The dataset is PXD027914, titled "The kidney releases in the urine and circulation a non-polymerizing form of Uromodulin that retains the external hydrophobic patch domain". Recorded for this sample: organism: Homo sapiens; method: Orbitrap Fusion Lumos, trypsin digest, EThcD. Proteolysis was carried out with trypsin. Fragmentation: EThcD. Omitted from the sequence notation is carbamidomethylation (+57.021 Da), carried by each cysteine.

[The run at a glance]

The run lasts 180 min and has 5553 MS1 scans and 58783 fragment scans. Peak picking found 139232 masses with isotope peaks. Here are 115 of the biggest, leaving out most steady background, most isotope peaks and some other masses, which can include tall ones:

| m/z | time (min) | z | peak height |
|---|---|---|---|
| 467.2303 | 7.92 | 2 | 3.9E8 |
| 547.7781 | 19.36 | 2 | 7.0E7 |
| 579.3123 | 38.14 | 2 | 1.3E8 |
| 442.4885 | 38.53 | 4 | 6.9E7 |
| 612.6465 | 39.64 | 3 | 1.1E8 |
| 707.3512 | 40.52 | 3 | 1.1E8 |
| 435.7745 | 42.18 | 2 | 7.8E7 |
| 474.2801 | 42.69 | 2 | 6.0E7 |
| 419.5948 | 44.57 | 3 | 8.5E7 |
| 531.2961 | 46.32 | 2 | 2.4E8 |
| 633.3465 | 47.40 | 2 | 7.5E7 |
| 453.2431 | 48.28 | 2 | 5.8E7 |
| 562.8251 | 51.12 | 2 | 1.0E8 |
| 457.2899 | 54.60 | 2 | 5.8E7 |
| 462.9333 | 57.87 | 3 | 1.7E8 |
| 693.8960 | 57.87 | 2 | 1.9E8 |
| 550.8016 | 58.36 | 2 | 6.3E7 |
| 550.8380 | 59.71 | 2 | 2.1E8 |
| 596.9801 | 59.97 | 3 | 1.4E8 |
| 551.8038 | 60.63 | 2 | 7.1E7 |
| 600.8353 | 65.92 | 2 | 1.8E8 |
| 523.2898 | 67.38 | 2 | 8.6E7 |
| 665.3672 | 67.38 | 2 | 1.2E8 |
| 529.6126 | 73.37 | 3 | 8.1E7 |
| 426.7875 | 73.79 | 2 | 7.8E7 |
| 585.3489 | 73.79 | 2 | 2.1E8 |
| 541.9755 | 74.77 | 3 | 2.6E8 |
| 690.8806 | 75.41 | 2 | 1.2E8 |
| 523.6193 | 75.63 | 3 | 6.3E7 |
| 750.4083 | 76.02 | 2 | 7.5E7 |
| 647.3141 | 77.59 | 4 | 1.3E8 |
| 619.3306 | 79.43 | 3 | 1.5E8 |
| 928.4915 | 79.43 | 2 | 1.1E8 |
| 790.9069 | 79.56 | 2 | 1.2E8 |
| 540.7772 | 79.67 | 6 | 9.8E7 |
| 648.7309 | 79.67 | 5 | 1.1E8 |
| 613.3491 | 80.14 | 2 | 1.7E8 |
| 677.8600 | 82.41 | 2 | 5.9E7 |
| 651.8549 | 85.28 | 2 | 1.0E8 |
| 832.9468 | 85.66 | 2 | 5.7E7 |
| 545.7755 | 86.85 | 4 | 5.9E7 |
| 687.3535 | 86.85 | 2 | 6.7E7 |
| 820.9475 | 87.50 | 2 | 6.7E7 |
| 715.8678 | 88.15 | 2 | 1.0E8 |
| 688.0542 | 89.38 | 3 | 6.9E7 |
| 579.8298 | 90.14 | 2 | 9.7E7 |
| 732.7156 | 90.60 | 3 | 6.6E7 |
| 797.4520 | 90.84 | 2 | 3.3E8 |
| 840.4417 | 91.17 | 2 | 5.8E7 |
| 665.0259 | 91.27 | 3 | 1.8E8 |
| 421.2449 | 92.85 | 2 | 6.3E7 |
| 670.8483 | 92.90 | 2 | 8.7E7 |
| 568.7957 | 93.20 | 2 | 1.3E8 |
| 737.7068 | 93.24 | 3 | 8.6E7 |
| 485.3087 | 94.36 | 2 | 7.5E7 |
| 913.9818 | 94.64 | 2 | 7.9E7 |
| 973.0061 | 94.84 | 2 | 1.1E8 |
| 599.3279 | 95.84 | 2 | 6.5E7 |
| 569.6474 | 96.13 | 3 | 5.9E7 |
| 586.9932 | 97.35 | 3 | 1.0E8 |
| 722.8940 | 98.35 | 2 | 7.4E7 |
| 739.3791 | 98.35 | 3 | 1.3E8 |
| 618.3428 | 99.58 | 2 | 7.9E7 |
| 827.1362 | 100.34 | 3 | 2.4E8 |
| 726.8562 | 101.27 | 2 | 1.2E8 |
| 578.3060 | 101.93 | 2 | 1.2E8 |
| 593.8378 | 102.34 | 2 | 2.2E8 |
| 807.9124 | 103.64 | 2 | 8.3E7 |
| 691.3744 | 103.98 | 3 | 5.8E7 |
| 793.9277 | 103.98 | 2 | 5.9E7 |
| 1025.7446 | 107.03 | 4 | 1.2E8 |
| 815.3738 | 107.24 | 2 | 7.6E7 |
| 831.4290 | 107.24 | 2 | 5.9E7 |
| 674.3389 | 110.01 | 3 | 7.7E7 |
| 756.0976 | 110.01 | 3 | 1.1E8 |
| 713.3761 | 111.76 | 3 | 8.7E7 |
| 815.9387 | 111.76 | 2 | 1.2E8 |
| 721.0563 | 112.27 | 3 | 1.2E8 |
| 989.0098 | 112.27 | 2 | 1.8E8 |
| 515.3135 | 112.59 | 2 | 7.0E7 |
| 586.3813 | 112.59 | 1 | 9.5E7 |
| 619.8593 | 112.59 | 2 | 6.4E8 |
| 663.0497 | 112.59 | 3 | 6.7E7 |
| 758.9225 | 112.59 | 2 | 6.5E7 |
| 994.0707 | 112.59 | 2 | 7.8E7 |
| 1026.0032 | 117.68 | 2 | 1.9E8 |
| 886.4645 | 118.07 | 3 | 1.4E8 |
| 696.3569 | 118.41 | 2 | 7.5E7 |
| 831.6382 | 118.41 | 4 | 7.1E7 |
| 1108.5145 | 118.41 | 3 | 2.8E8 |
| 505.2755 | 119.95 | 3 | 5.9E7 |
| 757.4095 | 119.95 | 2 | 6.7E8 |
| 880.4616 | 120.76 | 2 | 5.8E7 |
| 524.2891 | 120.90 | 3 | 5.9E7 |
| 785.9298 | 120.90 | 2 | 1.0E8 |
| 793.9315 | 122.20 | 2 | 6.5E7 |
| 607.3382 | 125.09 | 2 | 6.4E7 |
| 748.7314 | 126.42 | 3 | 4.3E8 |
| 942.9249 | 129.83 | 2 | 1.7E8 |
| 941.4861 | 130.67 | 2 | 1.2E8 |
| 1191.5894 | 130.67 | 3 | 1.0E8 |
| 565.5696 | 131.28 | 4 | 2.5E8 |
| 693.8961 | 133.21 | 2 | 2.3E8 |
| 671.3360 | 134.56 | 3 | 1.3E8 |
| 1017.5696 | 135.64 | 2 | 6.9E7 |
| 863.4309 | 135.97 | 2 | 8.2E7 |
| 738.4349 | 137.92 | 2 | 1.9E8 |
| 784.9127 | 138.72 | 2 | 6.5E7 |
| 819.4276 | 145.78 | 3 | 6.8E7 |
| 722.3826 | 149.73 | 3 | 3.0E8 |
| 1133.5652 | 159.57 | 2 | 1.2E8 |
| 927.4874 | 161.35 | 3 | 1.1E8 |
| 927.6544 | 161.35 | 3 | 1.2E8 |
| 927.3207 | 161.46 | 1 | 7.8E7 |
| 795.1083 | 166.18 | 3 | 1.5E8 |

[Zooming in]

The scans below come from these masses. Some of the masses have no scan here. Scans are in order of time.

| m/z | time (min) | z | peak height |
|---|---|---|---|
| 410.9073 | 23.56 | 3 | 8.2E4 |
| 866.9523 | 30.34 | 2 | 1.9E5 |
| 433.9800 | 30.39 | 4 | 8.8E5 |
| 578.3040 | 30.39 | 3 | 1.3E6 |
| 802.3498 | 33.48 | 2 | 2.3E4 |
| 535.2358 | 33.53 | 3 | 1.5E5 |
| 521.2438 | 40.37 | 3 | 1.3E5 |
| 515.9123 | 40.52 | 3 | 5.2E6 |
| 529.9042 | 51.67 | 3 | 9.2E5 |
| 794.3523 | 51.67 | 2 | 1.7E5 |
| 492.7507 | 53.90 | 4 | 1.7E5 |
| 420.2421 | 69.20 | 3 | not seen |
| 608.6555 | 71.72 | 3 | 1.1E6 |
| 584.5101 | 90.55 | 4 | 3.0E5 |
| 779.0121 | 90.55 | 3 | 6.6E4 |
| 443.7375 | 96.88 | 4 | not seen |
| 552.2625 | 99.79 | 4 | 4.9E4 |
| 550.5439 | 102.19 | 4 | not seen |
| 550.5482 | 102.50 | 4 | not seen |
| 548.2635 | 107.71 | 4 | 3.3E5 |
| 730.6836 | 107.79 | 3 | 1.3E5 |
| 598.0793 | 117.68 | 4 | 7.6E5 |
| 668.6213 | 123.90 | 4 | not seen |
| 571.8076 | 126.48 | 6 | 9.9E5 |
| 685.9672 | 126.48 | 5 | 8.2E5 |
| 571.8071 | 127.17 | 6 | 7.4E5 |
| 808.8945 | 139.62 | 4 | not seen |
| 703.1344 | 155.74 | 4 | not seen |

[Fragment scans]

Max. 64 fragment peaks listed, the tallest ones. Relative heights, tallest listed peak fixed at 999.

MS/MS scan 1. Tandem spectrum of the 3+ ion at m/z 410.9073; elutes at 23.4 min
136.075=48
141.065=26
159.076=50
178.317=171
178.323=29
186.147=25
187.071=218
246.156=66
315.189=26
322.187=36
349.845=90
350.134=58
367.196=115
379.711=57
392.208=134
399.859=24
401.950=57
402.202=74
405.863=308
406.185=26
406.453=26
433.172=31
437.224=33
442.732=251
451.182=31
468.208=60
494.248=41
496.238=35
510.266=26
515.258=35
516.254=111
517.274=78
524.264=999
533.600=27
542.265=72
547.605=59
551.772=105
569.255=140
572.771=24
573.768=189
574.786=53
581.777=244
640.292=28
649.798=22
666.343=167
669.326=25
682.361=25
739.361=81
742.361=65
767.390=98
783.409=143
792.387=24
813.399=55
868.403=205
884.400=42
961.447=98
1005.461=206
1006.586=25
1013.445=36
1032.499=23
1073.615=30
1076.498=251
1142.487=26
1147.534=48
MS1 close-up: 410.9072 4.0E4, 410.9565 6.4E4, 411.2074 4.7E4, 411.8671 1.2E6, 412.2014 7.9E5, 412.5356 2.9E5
What it could be: unknown

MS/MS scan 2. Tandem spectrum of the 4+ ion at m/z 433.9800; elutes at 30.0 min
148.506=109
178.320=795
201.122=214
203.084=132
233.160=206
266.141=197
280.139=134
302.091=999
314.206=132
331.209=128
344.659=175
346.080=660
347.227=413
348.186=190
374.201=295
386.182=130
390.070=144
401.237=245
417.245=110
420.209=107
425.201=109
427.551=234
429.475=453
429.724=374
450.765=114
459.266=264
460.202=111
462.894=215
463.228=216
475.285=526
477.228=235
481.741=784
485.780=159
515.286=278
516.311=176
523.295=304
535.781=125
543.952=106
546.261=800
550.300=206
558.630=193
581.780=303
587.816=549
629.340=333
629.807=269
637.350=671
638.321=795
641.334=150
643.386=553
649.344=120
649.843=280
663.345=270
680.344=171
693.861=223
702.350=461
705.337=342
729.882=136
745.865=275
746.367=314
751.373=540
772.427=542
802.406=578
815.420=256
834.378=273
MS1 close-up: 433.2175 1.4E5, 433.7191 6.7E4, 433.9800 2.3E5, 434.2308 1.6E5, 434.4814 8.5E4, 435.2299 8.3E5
What it could be:
1) SKDEVEEKEAIQSLK (99%)
Identified fragments:
  201.122 SL internal
  233.160 c2
  280.139 b5 2+
  331.209 z3
  344.659 b6 2+
  347.227 y3
  348.186 c3
  420.209 b11 3+
  429.475 precursor-H2O 4+
  429.724 precursor-NH3 4+
  450.765 z8 2+
  459.266 z4
  460.202 b4
  462.894 b12 3+
  463.228 b12 3+ M+1
  475.285 y4
  477.228 c4
  481.741 c8 2+
  515.286 z9 2+
  523.295 y9 2+
  543.952 z14 3+
  546.261 c9 2+
  581.780 c10 2+
  587.816 y10 2+
  629.340 z11 2+
  629.807 b11 2+
  637.350 y11 2+
  638.321 c11 2+
  643.386 z6
  693.861 z12 2+
  702.350 c12 2+
  705.337 c6
  745.865 c13 2+
  746.367 c13 2+ M+1
  751.373 z13 2+
  772.427 z7
  802.406 c14 2+
  815.420 z14 2+
  834.378 c7

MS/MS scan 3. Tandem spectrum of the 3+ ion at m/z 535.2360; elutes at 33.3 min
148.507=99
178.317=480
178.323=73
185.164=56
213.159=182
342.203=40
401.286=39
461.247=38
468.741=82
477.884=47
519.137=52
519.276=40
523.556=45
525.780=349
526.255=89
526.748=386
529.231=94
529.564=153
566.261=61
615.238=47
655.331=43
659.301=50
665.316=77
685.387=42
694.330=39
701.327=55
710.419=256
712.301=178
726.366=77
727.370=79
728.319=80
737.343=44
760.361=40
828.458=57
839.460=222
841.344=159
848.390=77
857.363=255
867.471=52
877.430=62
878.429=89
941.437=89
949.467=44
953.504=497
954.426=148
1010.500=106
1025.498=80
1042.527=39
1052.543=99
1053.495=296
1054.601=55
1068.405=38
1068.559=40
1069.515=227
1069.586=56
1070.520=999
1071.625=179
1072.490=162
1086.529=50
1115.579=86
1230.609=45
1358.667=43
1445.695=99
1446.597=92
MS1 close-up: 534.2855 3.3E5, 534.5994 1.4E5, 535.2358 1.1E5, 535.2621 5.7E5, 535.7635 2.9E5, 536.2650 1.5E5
What it could be:
1) GDNWDGM(ox)TGTAGIHR (90%)
Identified fragments:
  477.884 y13 3+
  529.231 precursor-H2O 3+
  529.564 precursor-NH3 3+
  566.261 y11 2+
  659.301 y12 2+
  1068.405 c10
  1446.597 c14
Probably co-isolated: VLELTHEND [z=2] - b2 213.159, b3 342.203, y5 615.238, y6 728.319, y7 857.363

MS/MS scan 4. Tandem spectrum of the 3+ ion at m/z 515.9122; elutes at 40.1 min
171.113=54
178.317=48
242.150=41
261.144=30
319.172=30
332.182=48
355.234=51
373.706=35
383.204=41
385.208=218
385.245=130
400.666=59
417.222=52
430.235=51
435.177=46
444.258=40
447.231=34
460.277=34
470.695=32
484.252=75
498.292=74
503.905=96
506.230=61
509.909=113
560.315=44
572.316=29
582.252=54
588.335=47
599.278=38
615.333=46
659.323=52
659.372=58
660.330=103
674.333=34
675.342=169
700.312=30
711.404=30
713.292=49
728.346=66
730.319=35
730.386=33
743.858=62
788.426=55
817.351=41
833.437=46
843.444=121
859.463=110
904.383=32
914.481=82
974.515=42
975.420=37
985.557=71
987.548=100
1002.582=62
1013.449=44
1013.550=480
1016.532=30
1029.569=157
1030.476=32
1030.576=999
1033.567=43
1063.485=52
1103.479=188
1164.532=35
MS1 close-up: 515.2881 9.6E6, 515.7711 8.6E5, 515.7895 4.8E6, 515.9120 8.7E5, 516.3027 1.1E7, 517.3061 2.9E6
What it could be:
1) HIDTDMSSAQEIAK (75%)
2) HIDTDMSSAQELAK (25%)
The sequence fits with Ile and with Leu.
Identified fragments (top candidate):
  373.706 y7 2+
  383.204 c3
  400.666 b7 2+
  417.222 y8 2+
  435.177 b8-H2O 2+
  444.258 z4
  460.277 y4
  470.695 b9-H2O 2+
  484.252 c4
  509.909 precursor-H2O 3+
  572.316 z5
  582.252 b5
  588.335 y5
  599.278 c5
  659.372 y6
  700.312 b13 2+
  713.292 b6
  730.319 c6
  730.386 z7
  817.351 c7
  833.437 y8
  904.383 c8
  975.420 c9
  1063.485 z10
  1103.479 c10
  1164.532 z11
Probably co-isolated: VAALDLQSGR [z=2] - b2 171.113, b3 242.150, y3 319.172, b4 355.234, y4 447.231, y5 560.315, y6 675.342, b7 711.404, y7 788.426, y8 859.463

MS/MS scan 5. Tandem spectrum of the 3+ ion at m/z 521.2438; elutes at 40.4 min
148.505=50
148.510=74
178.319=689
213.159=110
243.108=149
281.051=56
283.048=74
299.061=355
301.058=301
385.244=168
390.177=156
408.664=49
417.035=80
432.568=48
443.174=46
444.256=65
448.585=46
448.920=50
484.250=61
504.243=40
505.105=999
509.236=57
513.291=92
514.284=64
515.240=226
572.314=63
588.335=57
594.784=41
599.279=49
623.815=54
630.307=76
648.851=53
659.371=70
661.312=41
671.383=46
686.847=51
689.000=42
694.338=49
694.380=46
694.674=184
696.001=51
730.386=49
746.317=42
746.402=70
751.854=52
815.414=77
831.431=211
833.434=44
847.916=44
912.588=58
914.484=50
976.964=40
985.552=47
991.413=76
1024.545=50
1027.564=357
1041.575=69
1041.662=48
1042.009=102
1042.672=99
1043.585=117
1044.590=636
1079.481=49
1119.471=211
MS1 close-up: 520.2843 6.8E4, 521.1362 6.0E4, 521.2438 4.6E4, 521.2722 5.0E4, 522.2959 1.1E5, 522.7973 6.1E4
What it could be:
1) HIDTDM(ox)SSAQEIAK (75%)
2) HIDTDM(ox)SSAQELAK (25%)
The sequence fits with Ile and with Leu.
Identified fragments (top candidate):
  408.664 b7 2+
  443.174 b8-H2O 2+
  444.256 z4
  484.250 c4
  515.240 precursor-H2O 3+
  572.314 z5
  588.335 y5
  599.279 c5
  659.371 y6
  730.386 z7
  746.317 c6
  746.402 y7
  833.434 y8
  991.413 c9
  1079.481 z10
  1119.471 c10

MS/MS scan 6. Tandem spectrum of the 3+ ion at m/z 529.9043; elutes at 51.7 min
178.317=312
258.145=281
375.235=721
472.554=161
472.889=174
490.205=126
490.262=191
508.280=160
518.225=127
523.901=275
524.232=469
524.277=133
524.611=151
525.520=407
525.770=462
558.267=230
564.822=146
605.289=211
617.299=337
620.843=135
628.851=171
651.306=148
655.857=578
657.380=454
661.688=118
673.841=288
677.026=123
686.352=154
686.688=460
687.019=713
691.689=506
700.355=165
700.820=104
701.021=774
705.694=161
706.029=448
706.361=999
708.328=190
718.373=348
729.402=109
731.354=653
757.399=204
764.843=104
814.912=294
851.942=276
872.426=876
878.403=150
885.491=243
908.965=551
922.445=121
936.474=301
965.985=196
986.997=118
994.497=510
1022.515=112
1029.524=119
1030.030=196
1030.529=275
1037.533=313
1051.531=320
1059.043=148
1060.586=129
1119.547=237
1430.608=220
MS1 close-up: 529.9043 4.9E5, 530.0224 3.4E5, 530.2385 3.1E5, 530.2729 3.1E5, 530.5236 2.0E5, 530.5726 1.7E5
Compared with scan 3, the neutral mass is about 16.00 Da lighter. Shifted by that mass, divided by the ion's charge: scan 3's c14 to 1430.608, y11 2+ to 558.267, y12 2+ to 651.306, y13 3+ to 472.554.
What it could be:
1) GDNWDGMTGTAGIHR (90%)
Identified fragments:
  472.554 y13 3+
  472.889 y13 3+ M+1
  490.205 c4
  523.901 precursor-H2O 3+
  524.232 precursor-NH3 3+
  558.267 y11 2+
  651.306 y12 2+
  708.328 y13 2+
  1430.608 c14

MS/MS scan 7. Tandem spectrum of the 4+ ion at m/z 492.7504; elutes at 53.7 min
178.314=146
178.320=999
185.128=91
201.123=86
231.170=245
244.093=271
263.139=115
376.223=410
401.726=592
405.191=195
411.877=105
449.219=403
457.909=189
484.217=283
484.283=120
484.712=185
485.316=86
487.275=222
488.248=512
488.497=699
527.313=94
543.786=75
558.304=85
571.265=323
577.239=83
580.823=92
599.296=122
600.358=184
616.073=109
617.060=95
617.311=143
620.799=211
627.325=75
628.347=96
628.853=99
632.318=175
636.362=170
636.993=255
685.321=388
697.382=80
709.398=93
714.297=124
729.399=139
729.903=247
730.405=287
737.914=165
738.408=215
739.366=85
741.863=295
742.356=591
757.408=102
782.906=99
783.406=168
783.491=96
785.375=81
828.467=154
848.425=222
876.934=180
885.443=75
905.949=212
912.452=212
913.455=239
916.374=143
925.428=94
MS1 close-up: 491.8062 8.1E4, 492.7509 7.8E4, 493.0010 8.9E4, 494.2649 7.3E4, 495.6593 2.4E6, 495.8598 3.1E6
What it could be:
1) QAGMDGHMAKPVELSQLR (99%)
Identified fragments:
  405.191 c4
  487.275 z4
  488.248 precursor-H2O 4+
  488.497 precursor-NH3 4+
  527.313 z9 2+
  571.265 c11 2+
  577.239 c6
  600.358 z5
  620.799 c12 2+
  628.347 z11 2+
  628.853 z11 2+ M+1
  636.362 y11 2+
  685.321 c13 2+
  714.297 c7
  729.399 z6
  730.405 z6+H
  741.863 c14 2+
  782.906 z14 2+
  783.406 z14 2+ M+1
  785.375 c15 2+
  828.467 z7
  848.425 z15 2+
  876.934 z16 2+
  905.949 c17 2+
  912.452 z17 2+
  916.374 c9

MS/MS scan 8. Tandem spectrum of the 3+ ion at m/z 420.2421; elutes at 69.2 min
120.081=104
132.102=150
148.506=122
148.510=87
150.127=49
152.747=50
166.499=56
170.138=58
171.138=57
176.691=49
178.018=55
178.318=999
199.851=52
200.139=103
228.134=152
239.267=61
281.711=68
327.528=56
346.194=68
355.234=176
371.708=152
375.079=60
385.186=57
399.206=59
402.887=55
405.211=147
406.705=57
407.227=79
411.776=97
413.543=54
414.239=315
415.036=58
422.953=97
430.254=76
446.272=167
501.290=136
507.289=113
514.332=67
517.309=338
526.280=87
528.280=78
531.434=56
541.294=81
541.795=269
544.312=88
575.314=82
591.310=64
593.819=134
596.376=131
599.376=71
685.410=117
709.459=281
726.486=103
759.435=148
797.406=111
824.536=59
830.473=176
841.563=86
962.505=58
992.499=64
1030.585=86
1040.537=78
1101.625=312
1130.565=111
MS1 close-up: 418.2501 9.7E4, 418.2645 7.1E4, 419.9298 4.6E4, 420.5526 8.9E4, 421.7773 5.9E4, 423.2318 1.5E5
What it could be:
1) NLTTQALATVAR (99%)
Identified fragments:
  200.139 a2
  228.134 b2
  414.239 precursor-H2O 3+
  430.254 z4
  446.272 y4
  501.290 z5
  507.289 y10-H2O 2+
  517.309 y5
  575.314 c5
  685.410 z7
  759.435 c7
  830.473 c8
  1030.585 c10
  1101.625 c11

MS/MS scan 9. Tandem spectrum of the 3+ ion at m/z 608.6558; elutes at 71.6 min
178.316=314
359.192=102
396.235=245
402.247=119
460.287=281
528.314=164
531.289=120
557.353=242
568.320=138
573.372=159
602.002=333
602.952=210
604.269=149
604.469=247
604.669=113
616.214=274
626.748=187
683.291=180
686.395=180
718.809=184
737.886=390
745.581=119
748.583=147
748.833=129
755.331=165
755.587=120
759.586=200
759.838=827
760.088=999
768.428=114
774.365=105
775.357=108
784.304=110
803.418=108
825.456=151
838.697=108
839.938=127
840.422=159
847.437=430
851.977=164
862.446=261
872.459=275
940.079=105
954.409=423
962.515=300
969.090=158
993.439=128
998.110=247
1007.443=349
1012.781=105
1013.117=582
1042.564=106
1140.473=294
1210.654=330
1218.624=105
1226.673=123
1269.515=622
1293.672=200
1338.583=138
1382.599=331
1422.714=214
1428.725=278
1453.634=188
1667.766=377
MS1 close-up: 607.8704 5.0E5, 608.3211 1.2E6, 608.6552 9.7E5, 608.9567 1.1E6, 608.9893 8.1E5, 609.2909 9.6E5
What it could be: not identified

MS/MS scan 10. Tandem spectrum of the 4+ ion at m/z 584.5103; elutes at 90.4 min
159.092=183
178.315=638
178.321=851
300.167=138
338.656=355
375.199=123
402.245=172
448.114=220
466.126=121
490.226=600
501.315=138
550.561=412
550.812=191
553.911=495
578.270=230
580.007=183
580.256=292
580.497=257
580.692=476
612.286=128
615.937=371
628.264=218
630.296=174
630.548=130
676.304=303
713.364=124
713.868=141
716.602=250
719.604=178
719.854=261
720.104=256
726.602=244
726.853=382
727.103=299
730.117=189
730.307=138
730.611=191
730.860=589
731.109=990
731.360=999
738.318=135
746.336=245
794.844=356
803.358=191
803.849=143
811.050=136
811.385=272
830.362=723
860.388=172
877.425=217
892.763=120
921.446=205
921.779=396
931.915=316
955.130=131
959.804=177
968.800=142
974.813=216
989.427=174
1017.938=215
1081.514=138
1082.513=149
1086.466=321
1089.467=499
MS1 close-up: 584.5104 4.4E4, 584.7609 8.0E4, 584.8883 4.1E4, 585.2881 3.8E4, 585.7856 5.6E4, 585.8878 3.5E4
What it could be:
1) FHGEELFFGHGTDNAWDEAR (99%)
Identified fragments:
  159.092 imm(W)
  338.656 y5 2+
  375.199 y3
  490.226 y4
  553.911 b15 3+
  580.007 precursor-H2O 4+
  580.256 precursor-NH3 4+
  615.937 b16 3+
  628.264 z11 2+
  676.304 y5
  730.307 z13 2+
  738.318 y13 2+
  746.336 c13 2+
  794.844 b14 2+
  803.358 c14 2+
  803.849 z14 2+
  830.362 b15 2+
  860.388 b7
  877.425 c7
  931.915 c16 2+
  989.427 c17 2+
  1017.938 z18 2+
  1081.514 c9
  1082.513 c9 M+1
  1086.466 z19 2+
  1089.467 c19 2+

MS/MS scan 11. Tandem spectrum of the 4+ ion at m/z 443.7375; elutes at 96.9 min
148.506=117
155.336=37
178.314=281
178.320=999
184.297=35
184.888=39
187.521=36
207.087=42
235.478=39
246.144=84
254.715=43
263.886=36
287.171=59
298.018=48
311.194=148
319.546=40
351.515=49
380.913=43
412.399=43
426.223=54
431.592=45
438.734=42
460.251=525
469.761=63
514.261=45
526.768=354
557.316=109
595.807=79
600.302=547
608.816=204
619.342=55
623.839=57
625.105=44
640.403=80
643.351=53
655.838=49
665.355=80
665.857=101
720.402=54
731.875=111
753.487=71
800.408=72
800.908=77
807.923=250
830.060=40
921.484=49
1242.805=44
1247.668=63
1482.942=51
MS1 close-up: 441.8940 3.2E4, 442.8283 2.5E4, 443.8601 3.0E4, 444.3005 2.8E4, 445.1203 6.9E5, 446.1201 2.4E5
What it could be:
1) RHDTQLAVMFIGLDR (50%)
2) RHDTQLAVMFLGLDR (50%)
The sequence fits with Ile and with Leu.
Identified fragments (top candidate):
  287.171 y5 2+
  311.194 c2
  351.515 b9 3+
  426.223 c3
  460.251 y4
  469.761 c8 2+
  526.768 b9 2+
  557.316 z5
  600.302 b10 2+
  608.816 c10 2+
  623.839 z11 2+
  665.355 c11 2+
  665.857 c11 2+ M+1
  720.402 y6
  731.875 z13 2+
  800.408 z14 2+
  800.908 z14 2+ M+1
  807.923 c14 2+
  921.484 b8

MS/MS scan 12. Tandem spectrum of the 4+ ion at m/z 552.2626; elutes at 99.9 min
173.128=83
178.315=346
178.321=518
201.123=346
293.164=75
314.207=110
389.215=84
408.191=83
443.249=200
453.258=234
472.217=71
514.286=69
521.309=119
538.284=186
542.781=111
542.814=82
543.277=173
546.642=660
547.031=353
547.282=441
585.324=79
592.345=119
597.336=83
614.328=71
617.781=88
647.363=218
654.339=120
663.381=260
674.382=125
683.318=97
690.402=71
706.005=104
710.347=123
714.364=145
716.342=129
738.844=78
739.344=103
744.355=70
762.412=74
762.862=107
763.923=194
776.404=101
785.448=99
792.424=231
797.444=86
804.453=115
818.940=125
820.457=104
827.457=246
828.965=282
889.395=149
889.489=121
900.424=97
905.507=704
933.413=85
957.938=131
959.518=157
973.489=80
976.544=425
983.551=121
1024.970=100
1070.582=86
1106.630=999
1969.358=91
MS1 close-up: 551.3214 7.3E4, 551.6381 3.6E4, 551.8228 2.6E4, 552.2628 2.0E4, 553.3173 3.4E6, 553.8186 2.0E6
What it could be:
1) M(ox)KDFQDIDAHLEDWSALR (90%)
Identified fragments:
  293.164 c2
  408.191 c3
  617.781 c10 2+
  683.318 c5
  738.844 c12 2+
  739.344 c12 2+ M+1
  762.862 z13 2+
  889.395 c14 2+
  900.424 z15 2+
  957.938 z16 2+
  973.489 z8
  1024.970 c17 2+

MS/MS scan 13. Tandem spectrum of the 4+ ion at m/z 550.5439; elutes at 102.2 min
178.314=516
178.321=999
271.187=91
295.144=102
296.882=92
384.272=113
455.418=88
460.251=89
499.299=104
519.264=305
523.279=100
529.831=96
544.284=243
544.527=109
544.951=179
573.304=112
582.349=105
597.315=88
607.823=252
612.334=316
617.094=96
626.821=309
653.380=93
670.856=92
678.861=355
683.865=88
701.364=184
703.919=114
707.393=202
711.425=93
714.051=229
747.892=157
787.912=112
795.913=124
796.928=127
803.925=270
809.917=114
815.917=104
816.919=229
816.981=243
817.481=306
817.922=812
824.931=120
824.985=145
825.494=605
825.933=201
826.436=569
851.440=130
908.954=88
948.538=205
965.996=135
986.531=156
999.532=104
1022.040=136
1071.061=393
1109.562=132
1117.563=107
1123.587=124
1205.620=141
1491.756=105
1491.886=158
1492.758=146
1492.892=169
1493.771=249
What it could be:
1) RPIDAHQLEHWFANPLVR (99%)
Identified fragments:
  271.187 c2
  384.272 c3
  499.299 c4
  544.284 z13 3+
  573.304 y14 3+
  582.349 z5
  607.823 c10 2+
  626.821 z10 2+
  653.380 z6
  707.393 c6
  809.917 c13 2+
  815.917 z13 2+
  851.440 z14 2+
  908.954 z15 2+
  948.538 c8
  986.531 z8
  1022.040 y17 2+
  1123.587 z9
  1492.758 y12-NH3
  1493.771 z12

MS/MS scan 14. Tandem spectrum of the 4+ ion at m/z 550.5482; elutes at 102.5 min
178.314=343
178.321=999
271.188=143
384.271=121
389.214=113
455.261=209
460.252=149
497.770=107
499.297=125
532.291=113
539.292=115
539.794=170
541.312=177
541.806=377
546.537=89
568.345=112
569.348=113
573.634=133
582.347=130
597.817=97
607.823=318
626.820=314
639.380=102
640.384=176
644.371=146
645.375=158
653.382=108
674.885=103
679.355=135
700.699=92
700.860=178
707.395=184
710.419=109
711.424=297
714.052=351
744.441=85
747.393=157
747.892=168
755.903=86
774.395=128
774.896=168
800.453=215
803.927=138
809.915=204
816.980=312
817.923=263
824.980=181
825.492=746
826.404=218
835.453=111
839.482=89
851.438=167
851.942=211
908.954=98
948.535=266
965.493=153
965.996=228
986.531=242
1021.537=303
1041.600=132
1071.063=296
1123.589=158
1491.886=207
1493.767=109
The same precursor as scan 13 and at about the same time. The peaks in common include that scan's z5, z6, z8, z9, z10 2+, z12, z14 2+ and z15 2+.
What it could be:
1) RPIDAHQLEHWFANPLVR (90%)
Identified fragments:
  271.188 c2
  384.271 c3
  499.297 c4
  539.292 c9 2+
  582.347 z5
  607.823 c10 2+
  626.820 z10 2+
  653.382 z6
  700.860 c11 2+
  707.395 c6
  747.393 z12 2+
  747.892 z12 2+ M+1
  774.395 c12 2+
  774.896 c12 2+ M+1
  800.453 z7
  809.915 c13 2+
  835.453 c7
  851.438 z14 2+
  851.942 z14 2+ M+1
  908.954 z15 2+
  948.535 c8
  965.493 z16 2+
  965.996 z16 2+ M+1
  986.531 z8
  1021.537 c17 2+
  1123.589 z9
  1493.767 z12

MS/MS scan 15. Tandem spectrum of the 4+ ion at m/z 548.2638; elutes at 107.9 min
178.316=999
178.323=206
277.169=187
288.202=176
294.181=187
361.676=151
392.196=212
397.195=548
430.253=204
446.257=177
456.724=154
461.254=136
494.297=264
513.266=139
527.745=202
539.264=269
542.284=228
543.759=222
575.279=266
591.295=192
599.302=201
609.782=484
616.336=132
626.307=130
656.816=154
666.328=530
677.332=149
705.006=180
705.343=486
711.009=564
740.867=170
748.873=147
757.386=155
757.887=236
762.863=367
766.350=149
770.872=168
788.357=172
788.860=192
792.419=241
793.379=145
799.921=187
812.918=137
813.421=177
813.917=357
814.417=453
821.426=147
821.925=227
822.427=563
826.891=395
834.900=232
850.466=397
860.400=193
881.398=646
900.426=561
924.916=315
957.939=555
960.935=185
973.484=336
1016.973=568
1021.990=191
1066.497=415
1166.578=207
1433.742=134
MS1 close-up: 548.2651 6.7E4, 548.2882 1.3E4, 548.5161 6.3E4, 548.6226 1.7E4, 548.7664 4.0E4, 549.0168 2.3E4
Against scan 12, the neutral mass is about 16.00 Da lighter. The peaks in common include scan 12's z8, z13 2+, z15 2+ and z16 2+. Shifted by that mass, divided by the ion's charge: that scan's c2 to 277.169, c3 to 392.196, c10 2+ to 609.782, c14 2+ to 881.398, c17 2+ to 1016.973.
What it could be:
1) MKDFQDIDAHLEDWSALR (99%)
Identified fragments:
  277.169 c2
  288.202 y2
  392.196 c3
  430.253 z4
  539.264 c4
  543.759 precursor-H2O 4+
  591.295 z10 2+
  599.302 y10 2+
  609.782 c10 2+
  616.336 z5
  656.816 y11 2+
  666.328 c11 2+
  705.343 z12 2+
  762.863 z13 2+
  770.872 y13 2+
  788.357 c13 2+
  788.860 c13 2+ M+1
  826.891 z14 2+
  834.900 y14 2+
  860.400 z7
  881.398 c14 2+
  900.426 z15 2+
  924.916 c15 2+
  957.939 z16 2+
  973.484 z8
  1016.973 c17 2+
  1021.990 z17 2+

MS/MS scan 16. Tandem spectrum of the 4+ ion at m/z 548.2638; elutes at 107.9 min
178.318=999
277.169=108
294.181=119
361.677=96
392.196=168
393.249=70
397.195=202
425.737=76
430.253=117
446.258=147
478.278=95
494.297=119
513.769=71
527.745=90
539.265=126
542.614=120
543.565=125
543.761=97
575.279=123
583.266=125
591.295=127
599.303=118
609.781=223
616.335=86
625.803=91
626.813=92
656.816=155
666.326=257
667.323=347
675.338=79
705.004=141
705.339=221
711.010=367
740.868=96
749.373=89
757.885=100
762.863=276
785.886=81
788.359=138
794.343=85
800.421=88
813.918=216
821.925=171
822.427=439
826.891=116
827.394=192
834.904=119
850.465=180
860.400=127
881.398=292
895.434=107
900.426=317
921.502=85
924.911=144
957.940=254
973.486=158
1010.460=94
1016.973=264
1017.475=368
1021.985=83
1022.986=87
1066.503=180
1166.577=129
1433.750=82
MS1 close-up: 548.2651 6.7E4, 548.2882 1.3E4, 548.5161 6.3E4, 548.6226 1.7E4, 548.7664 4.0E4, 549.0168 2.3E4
Same precursor as scan 15 and at about the same time. Recurring here: that scan's z7, z8, z10 2+, z13 2+, z14 2+, z15 2+, z16 2+ and z17 2+.
What it could be:
1) MKDFQDIDAHLEDWSALR (99%)
Identified fragments:
  277.169 c2
  392.196 c3
  430.253 z4
  539.265 c4
  543.761 precursor-H2O 4+
  591.295 z10 2+
  599.303 y10 2+
  609.781 c10 2+
  616.335 z5
  656.816 y11 2+
  666.326 c11 2+
  667.323 c5
  762.863 z13 2+
  788.359 c13 2+
  826.891 z14 2+
  827.394 z14 2+ M+1
  834.904 y14 2+
  860.400 z7
  881.398 c14 2+
  895.434 c7
  900.426 z15 2+
  924.911 c15 2+
  957.940 z16 2+
  973.486 z8
  1010.460 c8
  1016.973 c17 2+
  1017.475 c17 2+ M+1
  1021.985 z17 2+

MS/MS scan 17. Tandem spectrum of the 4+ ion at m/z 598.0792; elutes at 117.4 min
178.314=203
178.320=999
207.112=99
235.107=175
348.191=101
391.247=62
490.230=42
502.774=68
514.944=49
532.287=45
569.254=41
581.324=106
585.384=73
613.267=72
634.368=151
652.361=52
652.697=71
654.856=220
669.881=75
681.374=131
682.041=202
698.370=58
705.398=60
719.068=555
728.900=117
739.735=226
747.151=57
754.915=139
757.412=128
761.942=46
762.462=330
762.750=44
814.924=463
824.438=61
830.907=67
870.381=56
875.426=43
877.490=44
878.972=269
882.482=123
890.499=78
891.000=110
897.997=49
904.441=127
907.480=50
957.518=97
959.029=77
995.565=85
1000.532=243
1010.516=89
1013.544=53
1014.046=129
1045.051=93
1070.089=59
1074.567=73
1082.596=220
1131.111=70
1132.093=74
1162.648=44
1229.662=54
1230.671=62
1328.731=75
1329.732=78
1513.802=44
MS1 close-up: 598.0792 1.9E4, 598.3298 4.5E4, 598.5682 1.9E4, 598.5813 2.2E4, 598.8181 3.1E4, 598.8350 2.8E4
What it could be:
1) SFISPVPHLSFVQGDKGVSFLK (99%)
Identified fragments:
  207.112 a2
  235.107 b2
  348.191 b3
  391.247 z3
  581.324 z11 2+
  634.368 z6
  652.361 y18 3+
  652.697 y18 3+ M+1
  654.856 z12 2+
  681.374 y19 3+
  698.370 z13 2+
  719.068 y20 3+
  728.900 c13 2+
  754.915 z14 2+
  757.412 c14 2+
  762.462 z7
  762.750 z21 3+
  814.924 c15 2+
  877.490 z8
  878.972 c16 2+
  882.482 c8
  907.480 c17 2+
  995.565 c9
  1000.532 c19 2+
  1013.544 z19 2+
  1070.089 z20 2+
  1082.596 c10
  1162.648 z11+H
  1229.662 c11
  1230.671 c11 M+1
  1328.731 c12
  1329.732 c12 M+1
  1513.802 c14

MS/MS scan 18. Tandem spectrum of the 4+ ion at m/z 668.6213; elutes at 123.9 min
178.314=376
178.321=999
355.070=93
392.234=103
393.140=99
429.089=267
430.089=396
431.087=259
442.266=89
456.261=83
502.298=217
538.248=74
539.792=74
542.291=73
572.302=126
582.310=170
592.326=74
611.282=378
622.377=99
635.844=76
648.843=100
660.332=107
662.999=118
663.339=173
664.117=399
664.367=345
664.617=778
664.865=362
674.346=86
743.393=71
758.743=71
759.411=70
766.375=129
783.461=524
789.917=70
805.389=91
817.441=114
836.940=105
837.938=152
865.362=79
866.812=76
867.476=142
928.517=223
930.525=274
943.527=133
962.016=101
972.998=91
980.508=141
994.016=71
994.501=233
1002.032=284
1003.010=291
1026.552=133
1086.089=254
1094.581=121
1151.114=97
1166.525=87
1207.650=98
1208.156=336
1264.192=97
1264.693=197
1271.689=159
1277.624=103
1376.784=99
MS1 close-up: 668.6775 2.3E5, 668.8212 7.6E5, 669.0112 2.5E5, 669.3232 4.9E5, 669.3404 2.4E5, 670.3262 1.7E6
What it could be:
1) QLGVSSVELLPVHAFVNDQHLLQK (99%)
Identified fragments:
  502.298 c5
  539.792 z9 2+
  572.302 b6
  622.377 z5
  648.843 z11 2+
  664.117 precursor-H2O 4+
  664.367 precursor-NH3 4+
  664.617 precursor-NH3 4+ M+1
  664.865 precursor-NH3 4+ M+2
  758.743 y20 3+
  817.441 c8
  928.517 z16 2+
  930.525 c9
  962.016 c18 2+
  980.508 z8+H
  1086.089 z19 2+
  1151.114 c21 2+
  1207.650 c22 2+
  1264.192 z23 2+
  1264.693 z23 2+ M+1
  1271.689 c23 2+
  1376.784 c13

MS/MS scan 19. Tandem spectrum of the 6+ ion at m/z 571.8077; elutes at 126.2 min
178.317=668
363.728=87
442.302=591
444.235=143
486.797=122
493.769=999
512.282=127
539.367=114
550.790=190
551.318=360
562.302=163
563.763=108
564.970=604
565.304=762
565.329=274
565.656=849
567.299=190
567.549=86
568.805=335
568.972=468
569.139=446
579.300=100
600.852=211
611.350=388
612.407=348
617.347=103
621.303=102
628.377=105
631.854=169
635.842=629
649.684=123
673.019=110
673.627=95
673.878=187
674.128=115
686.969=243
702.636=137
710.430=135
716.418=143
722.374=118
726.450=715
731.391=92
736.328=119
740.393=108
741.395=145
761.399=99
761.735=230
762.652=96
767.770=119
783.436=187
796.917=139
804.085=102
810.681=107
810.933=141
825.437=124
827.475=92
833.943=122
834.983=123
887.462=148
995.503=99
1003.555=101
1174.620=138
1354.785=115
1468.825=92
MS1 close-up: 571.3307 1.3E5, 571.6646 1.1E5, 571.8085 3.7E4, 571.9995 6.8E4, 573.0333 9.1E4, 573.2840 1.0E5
What it could be:
1) ATGMKDDDFKKPIIAIANSFTQFVPGHVHLK (90%)
Identified fragments:
  563.763 c10 2+
  568.805 precursor-H2O 6+
  568.972 precursor-NH3 6+
  569.139 precursor-NH3 6+ M+1
  621.303 c6
  631.854 y11 2+
  649.684 c18 3+
  673.019 b19 3+
  736.328 c7
  740.393 y13-NH3 2+
  761.399 c21 3+
  761.735 c21 3+ M+1
  767.770 z21 3+
  796.917 y14-H2O 2+
  804.085 c22 3+
Probably co-isolated: INNAVVEFVNGIPVVK [z=3] - y4 442.302, b5 512.282, b6 611.350, y6 612.407, y7 726.450, b8 887.462

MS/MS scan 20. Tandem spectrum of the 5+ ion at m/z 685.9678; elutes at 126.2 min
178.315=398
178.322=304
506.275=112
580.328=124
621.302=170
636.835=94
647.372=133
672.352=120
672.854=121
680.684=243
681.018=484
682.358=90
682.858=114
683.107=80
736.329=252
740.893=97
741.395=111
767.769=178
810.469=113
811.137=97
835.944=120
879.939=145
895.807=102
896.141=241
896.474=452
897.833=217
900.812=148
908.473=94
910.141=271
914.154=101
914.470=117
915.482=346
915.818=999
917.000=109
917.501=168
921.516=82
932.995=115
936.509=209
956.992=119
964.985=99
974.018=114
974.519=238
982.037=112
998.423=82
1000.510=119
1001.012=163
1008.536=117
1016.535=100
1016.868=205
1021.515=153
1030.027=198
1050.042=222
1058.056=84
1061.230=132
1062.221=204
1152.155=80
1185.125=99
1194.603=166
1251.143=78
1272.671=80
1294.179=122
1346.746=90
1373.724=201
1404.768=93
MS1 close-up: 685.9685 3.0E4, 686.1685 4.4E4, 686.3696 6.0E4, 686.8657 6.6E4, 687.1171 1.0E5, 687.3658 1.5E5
The same neutral mass as scan 19, in a different charge state and at about the same time. Shared peaks include that scan's c6, c7 and z21 3+.
What it could be:
1) ATGMKDDDFKKPIIAIANSFTQFVPGHVHLK (90%)
Identified fragments:
  506.275 c5
  621.302 c6
  682.358 precursor-H2O 5+
  736.329 c7
  740.893 z13 2+
  741.395 z13 2+ M+1
  767.769 z21 3+
  810.469 z22 3+
  897.833 z24 3+
  917.000 c17 2+
  917.501 c17 2+ M+1
  956.992 b18-NH3 2+
  974.018 c18 2+
  974.519 z26 3+
  982.037 z18 2+
  998.423 c9
  1000.510 b19-NH3 2+
  1001.012 b19-NH3 2+ M+1

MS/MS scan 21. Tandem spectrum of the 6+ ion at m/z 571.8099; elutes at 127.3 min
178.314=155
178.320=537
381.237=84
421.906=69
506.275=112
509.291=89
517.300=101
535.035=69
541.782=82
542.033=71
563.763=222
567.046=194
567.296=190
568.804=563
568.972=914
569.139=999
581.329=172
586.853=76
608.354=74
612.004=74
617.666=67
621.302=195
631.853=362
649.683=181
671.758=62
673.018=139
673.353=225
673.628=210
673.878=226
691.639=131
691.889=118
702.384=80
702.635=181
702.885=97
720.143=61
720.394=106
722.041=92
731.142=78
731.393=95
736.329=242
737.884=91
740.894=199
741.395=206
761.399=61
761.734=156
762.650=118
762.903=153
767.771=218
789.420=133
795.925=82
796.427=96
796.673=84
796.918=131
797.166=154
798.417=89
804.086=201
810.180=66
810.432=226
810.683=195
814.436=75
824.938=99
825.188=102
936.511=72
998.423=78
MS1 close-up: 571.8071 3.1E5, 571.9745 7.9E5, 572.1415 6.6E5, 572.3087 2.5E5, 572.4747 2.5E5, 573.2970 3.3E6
The same neutral mass as scan 20, at another charge. Shared peaks include that scan's c5, c6, c7, c9, z13 2+ and z21 3+.
What it could be:
1) ATGMKDDDFKKPIIAIANSFTQFVPGHVHLK (90%)
Identified fragments:
  381.237 z3
  506.275 c5
  509.291 z9 2+
  517.300 y9 2+
  563.763 c10 2+
  568.804 precursor-H2O 6+
  568.972 precursor-NH3 6+
  569.139 precursor-NH3 6+ M+1
  581.329 y10 2+
  621.302 c6
  631.853 y11 2+
  649.683 c18 3+
  673.018 b19 3+
  673.353 b19 3+ M+1
  722.041 b20 3+
  736.329 c7
  740.894 z13 2+
  741.395 z13 2+ M+1
  761.399 c21 3+
  761.734 c21 3+ M+1
  767.771 z21 3+
  789.420 c14 2+
  796.918 y14-H2O 2+
  798.417 b22 3+
  804.086 c22 3+
  824.938 c15 2+
  998.423 c9

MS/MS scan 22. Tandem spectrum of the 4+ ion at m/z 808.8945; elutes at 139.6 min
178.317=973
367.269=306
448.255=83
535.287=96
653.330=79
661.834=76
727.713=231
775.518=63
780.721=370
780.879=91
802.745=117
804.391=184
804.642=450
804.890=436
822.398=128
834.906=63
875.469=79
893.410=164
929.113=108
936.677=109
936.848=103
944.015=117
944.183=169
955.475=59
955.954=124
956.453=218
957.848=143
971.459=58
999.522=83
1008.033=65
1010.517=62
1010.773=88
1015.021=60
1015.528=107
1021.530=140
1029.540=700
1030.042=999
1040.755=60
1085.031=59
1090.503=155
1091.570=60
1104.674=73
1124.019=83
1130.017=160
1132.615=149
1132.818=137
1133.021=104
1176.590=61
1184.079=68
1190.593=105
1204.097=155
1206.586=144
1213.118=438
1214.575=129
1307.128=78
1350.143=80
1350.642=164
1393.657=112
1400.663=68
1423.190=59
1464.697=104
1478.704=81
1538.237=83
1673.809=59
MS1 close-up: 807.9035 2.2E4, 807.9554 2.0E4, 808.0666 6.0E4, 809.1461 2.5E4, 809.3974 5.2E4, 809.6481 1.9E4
What it could be:
1) YPLGSSAELFGSLGNYNLKDNVDGDGVQFR (70%)
2) YPLGSSAELFGSIGNYNLKDNVDGDGVQFR (20%)
The sequence fits with Ile and with Leu.
Identified fragments (top candidate):
  448.255 c4
  535.287 c5
  780.879 z14 2+
  804.391 precursor-H2O 4+
  804.642 precursor-NH3 4+
  804.890 precursor-NH3 4+ M+1
  822.398 c8
  893.410 y8
  955.954 y17 2+
  956.453 y17 2+ M+1
  1015.021 c19 2+
  1015.528 c19 2+ M+1
  1090.503 z10
  1206.586 z22 2+
  1350.143 z25 2+
  1350.642 z25 2+ M+1
  1393.657 z26 2+
  1400.663 c27 2+
  1464.697 c28 2+
  1478.704 z28 2+
  1538.237 c29 2+
  1673.809 c16

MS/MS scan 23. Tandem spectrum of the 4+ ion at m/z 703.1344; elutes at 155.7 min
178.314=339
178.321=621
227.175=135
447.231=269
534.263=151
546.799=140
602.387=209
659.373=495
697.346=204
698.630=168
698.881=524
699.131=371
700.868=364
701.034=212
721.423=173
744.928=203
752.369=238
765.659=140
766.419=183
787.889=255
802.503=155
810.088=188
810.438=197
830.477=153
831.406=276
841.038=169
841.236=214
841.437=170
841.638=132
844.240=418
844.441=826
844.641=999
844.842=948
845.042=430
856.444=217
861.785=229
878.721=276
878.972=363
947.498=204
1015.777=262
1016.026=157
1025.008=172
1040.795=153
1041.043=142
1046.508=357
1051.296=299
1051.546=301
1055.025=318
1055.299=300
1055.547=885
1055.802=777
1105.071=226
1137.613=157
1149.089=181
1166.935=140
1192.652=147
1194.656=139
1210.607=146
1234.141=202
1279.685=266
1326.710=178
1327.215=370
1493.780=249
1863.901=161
What it could be:
1) ILTGLSSIDQFSDVKPELEALLGAHR (90%)
Identified fragments:
  227.175 b2
  546.799 z10 2+
  602.387 c6
  659.373 z12 2+
  698.630 precursor-H2O 4+
  698.881 precursor-NH3 4+
  699.131 precursor-NH3 4+ M+1
  721.423 z7
  766.419 z14 2+
  802.503 c8
  856.444 z24 3+
  861.785 y24 3+
  947.498 z17 2+
  1105.071 z20 2+
  1137.613 c21 2+
  1192.652 c11
  1279.685 c12
  1326.710 c25 2+
  1327.215 c25 2+ M+1
  1493.780 c14

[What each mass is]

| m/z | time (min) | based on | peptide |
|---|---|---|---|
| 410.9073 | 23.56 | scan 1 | unlabelled |
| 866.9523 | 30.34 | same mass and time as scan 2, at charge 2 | SKDEVEEKEAIQSLK |
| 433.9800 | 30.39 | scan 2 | SKDEVEEKEAIQSLK |
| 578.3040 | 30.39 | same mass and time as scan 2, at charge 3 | SKDEVEEKEAIQSLK |
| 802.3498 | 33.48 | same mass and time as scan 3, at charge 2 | GDNWDGM(ox)TGTAGIHR |
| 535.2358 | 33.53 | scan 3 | GDNWDGM(ox)TGTAGIHR |
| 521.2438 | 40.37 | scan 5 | HIDTDM(ox)SSAQEIAK (I or L uncertain) |
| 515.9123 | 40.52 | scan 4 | HIDTDMSSAQEIAK (I or L uncertain) |
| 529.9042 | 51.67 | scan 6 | GDNWDGMTGTAGIHR |
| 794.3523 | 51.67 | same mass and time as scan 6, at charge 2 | GDNWDGMTGTAGIHR |
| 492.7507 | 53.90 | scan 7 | QAGMDGHMAKPVELSQLR |
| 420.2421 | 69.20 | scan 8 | NLTTQALATVAR |
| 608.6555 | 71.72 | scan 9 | unlabelled |
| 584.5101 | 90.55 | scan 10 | FHGEELFFGHGTDNAWDEAR |
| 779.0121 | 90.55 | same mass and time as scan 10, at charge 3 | FHGEELFFGHGTDNAWDEAR |
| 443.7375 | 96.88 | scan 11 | RHDTQLAVMFIGLDR (I or L uncertain) |
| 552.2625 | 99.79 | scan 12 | M(ox)KDFQDIDAHLEDWSALR |
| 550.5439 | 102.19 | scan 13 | RPIDAHQLEHWFANPLVR |
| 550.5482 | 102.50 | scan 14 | RPIDAHQLEHWFANPLVR |
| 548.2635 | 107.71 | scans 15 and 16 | MKDFQDIDAHLEDWSALR |
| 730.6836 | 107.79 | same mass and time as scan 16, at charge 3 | MKDFQDIDAHLEDWSALR |
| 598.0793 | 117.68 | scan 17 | SFISPVPHLSFVQGDKGVSFLK |
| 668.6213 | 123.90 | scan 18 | QLGVSSVELLPVHAFVNDQHLLQK |
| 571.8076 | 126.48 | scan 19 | ATGMKDDDFKKPIIAIANSFTQFVPGHVHLK |
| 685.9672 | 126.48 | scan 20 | ATGMKDDDFKKPIIAIANSFTQFVPGHVHLK |
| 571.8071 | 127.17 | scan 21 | ATGMKDDDFKKPIIAIANSFTQFVPGHVHLK |
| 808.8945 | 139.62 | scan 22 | YPLGSSAELFGSLGNYNLKDNVDGDGVQFR (I or L uncertain) |
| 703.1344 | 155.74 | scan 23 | ILTGLSSIDQFSDVKPELEALLGAHR |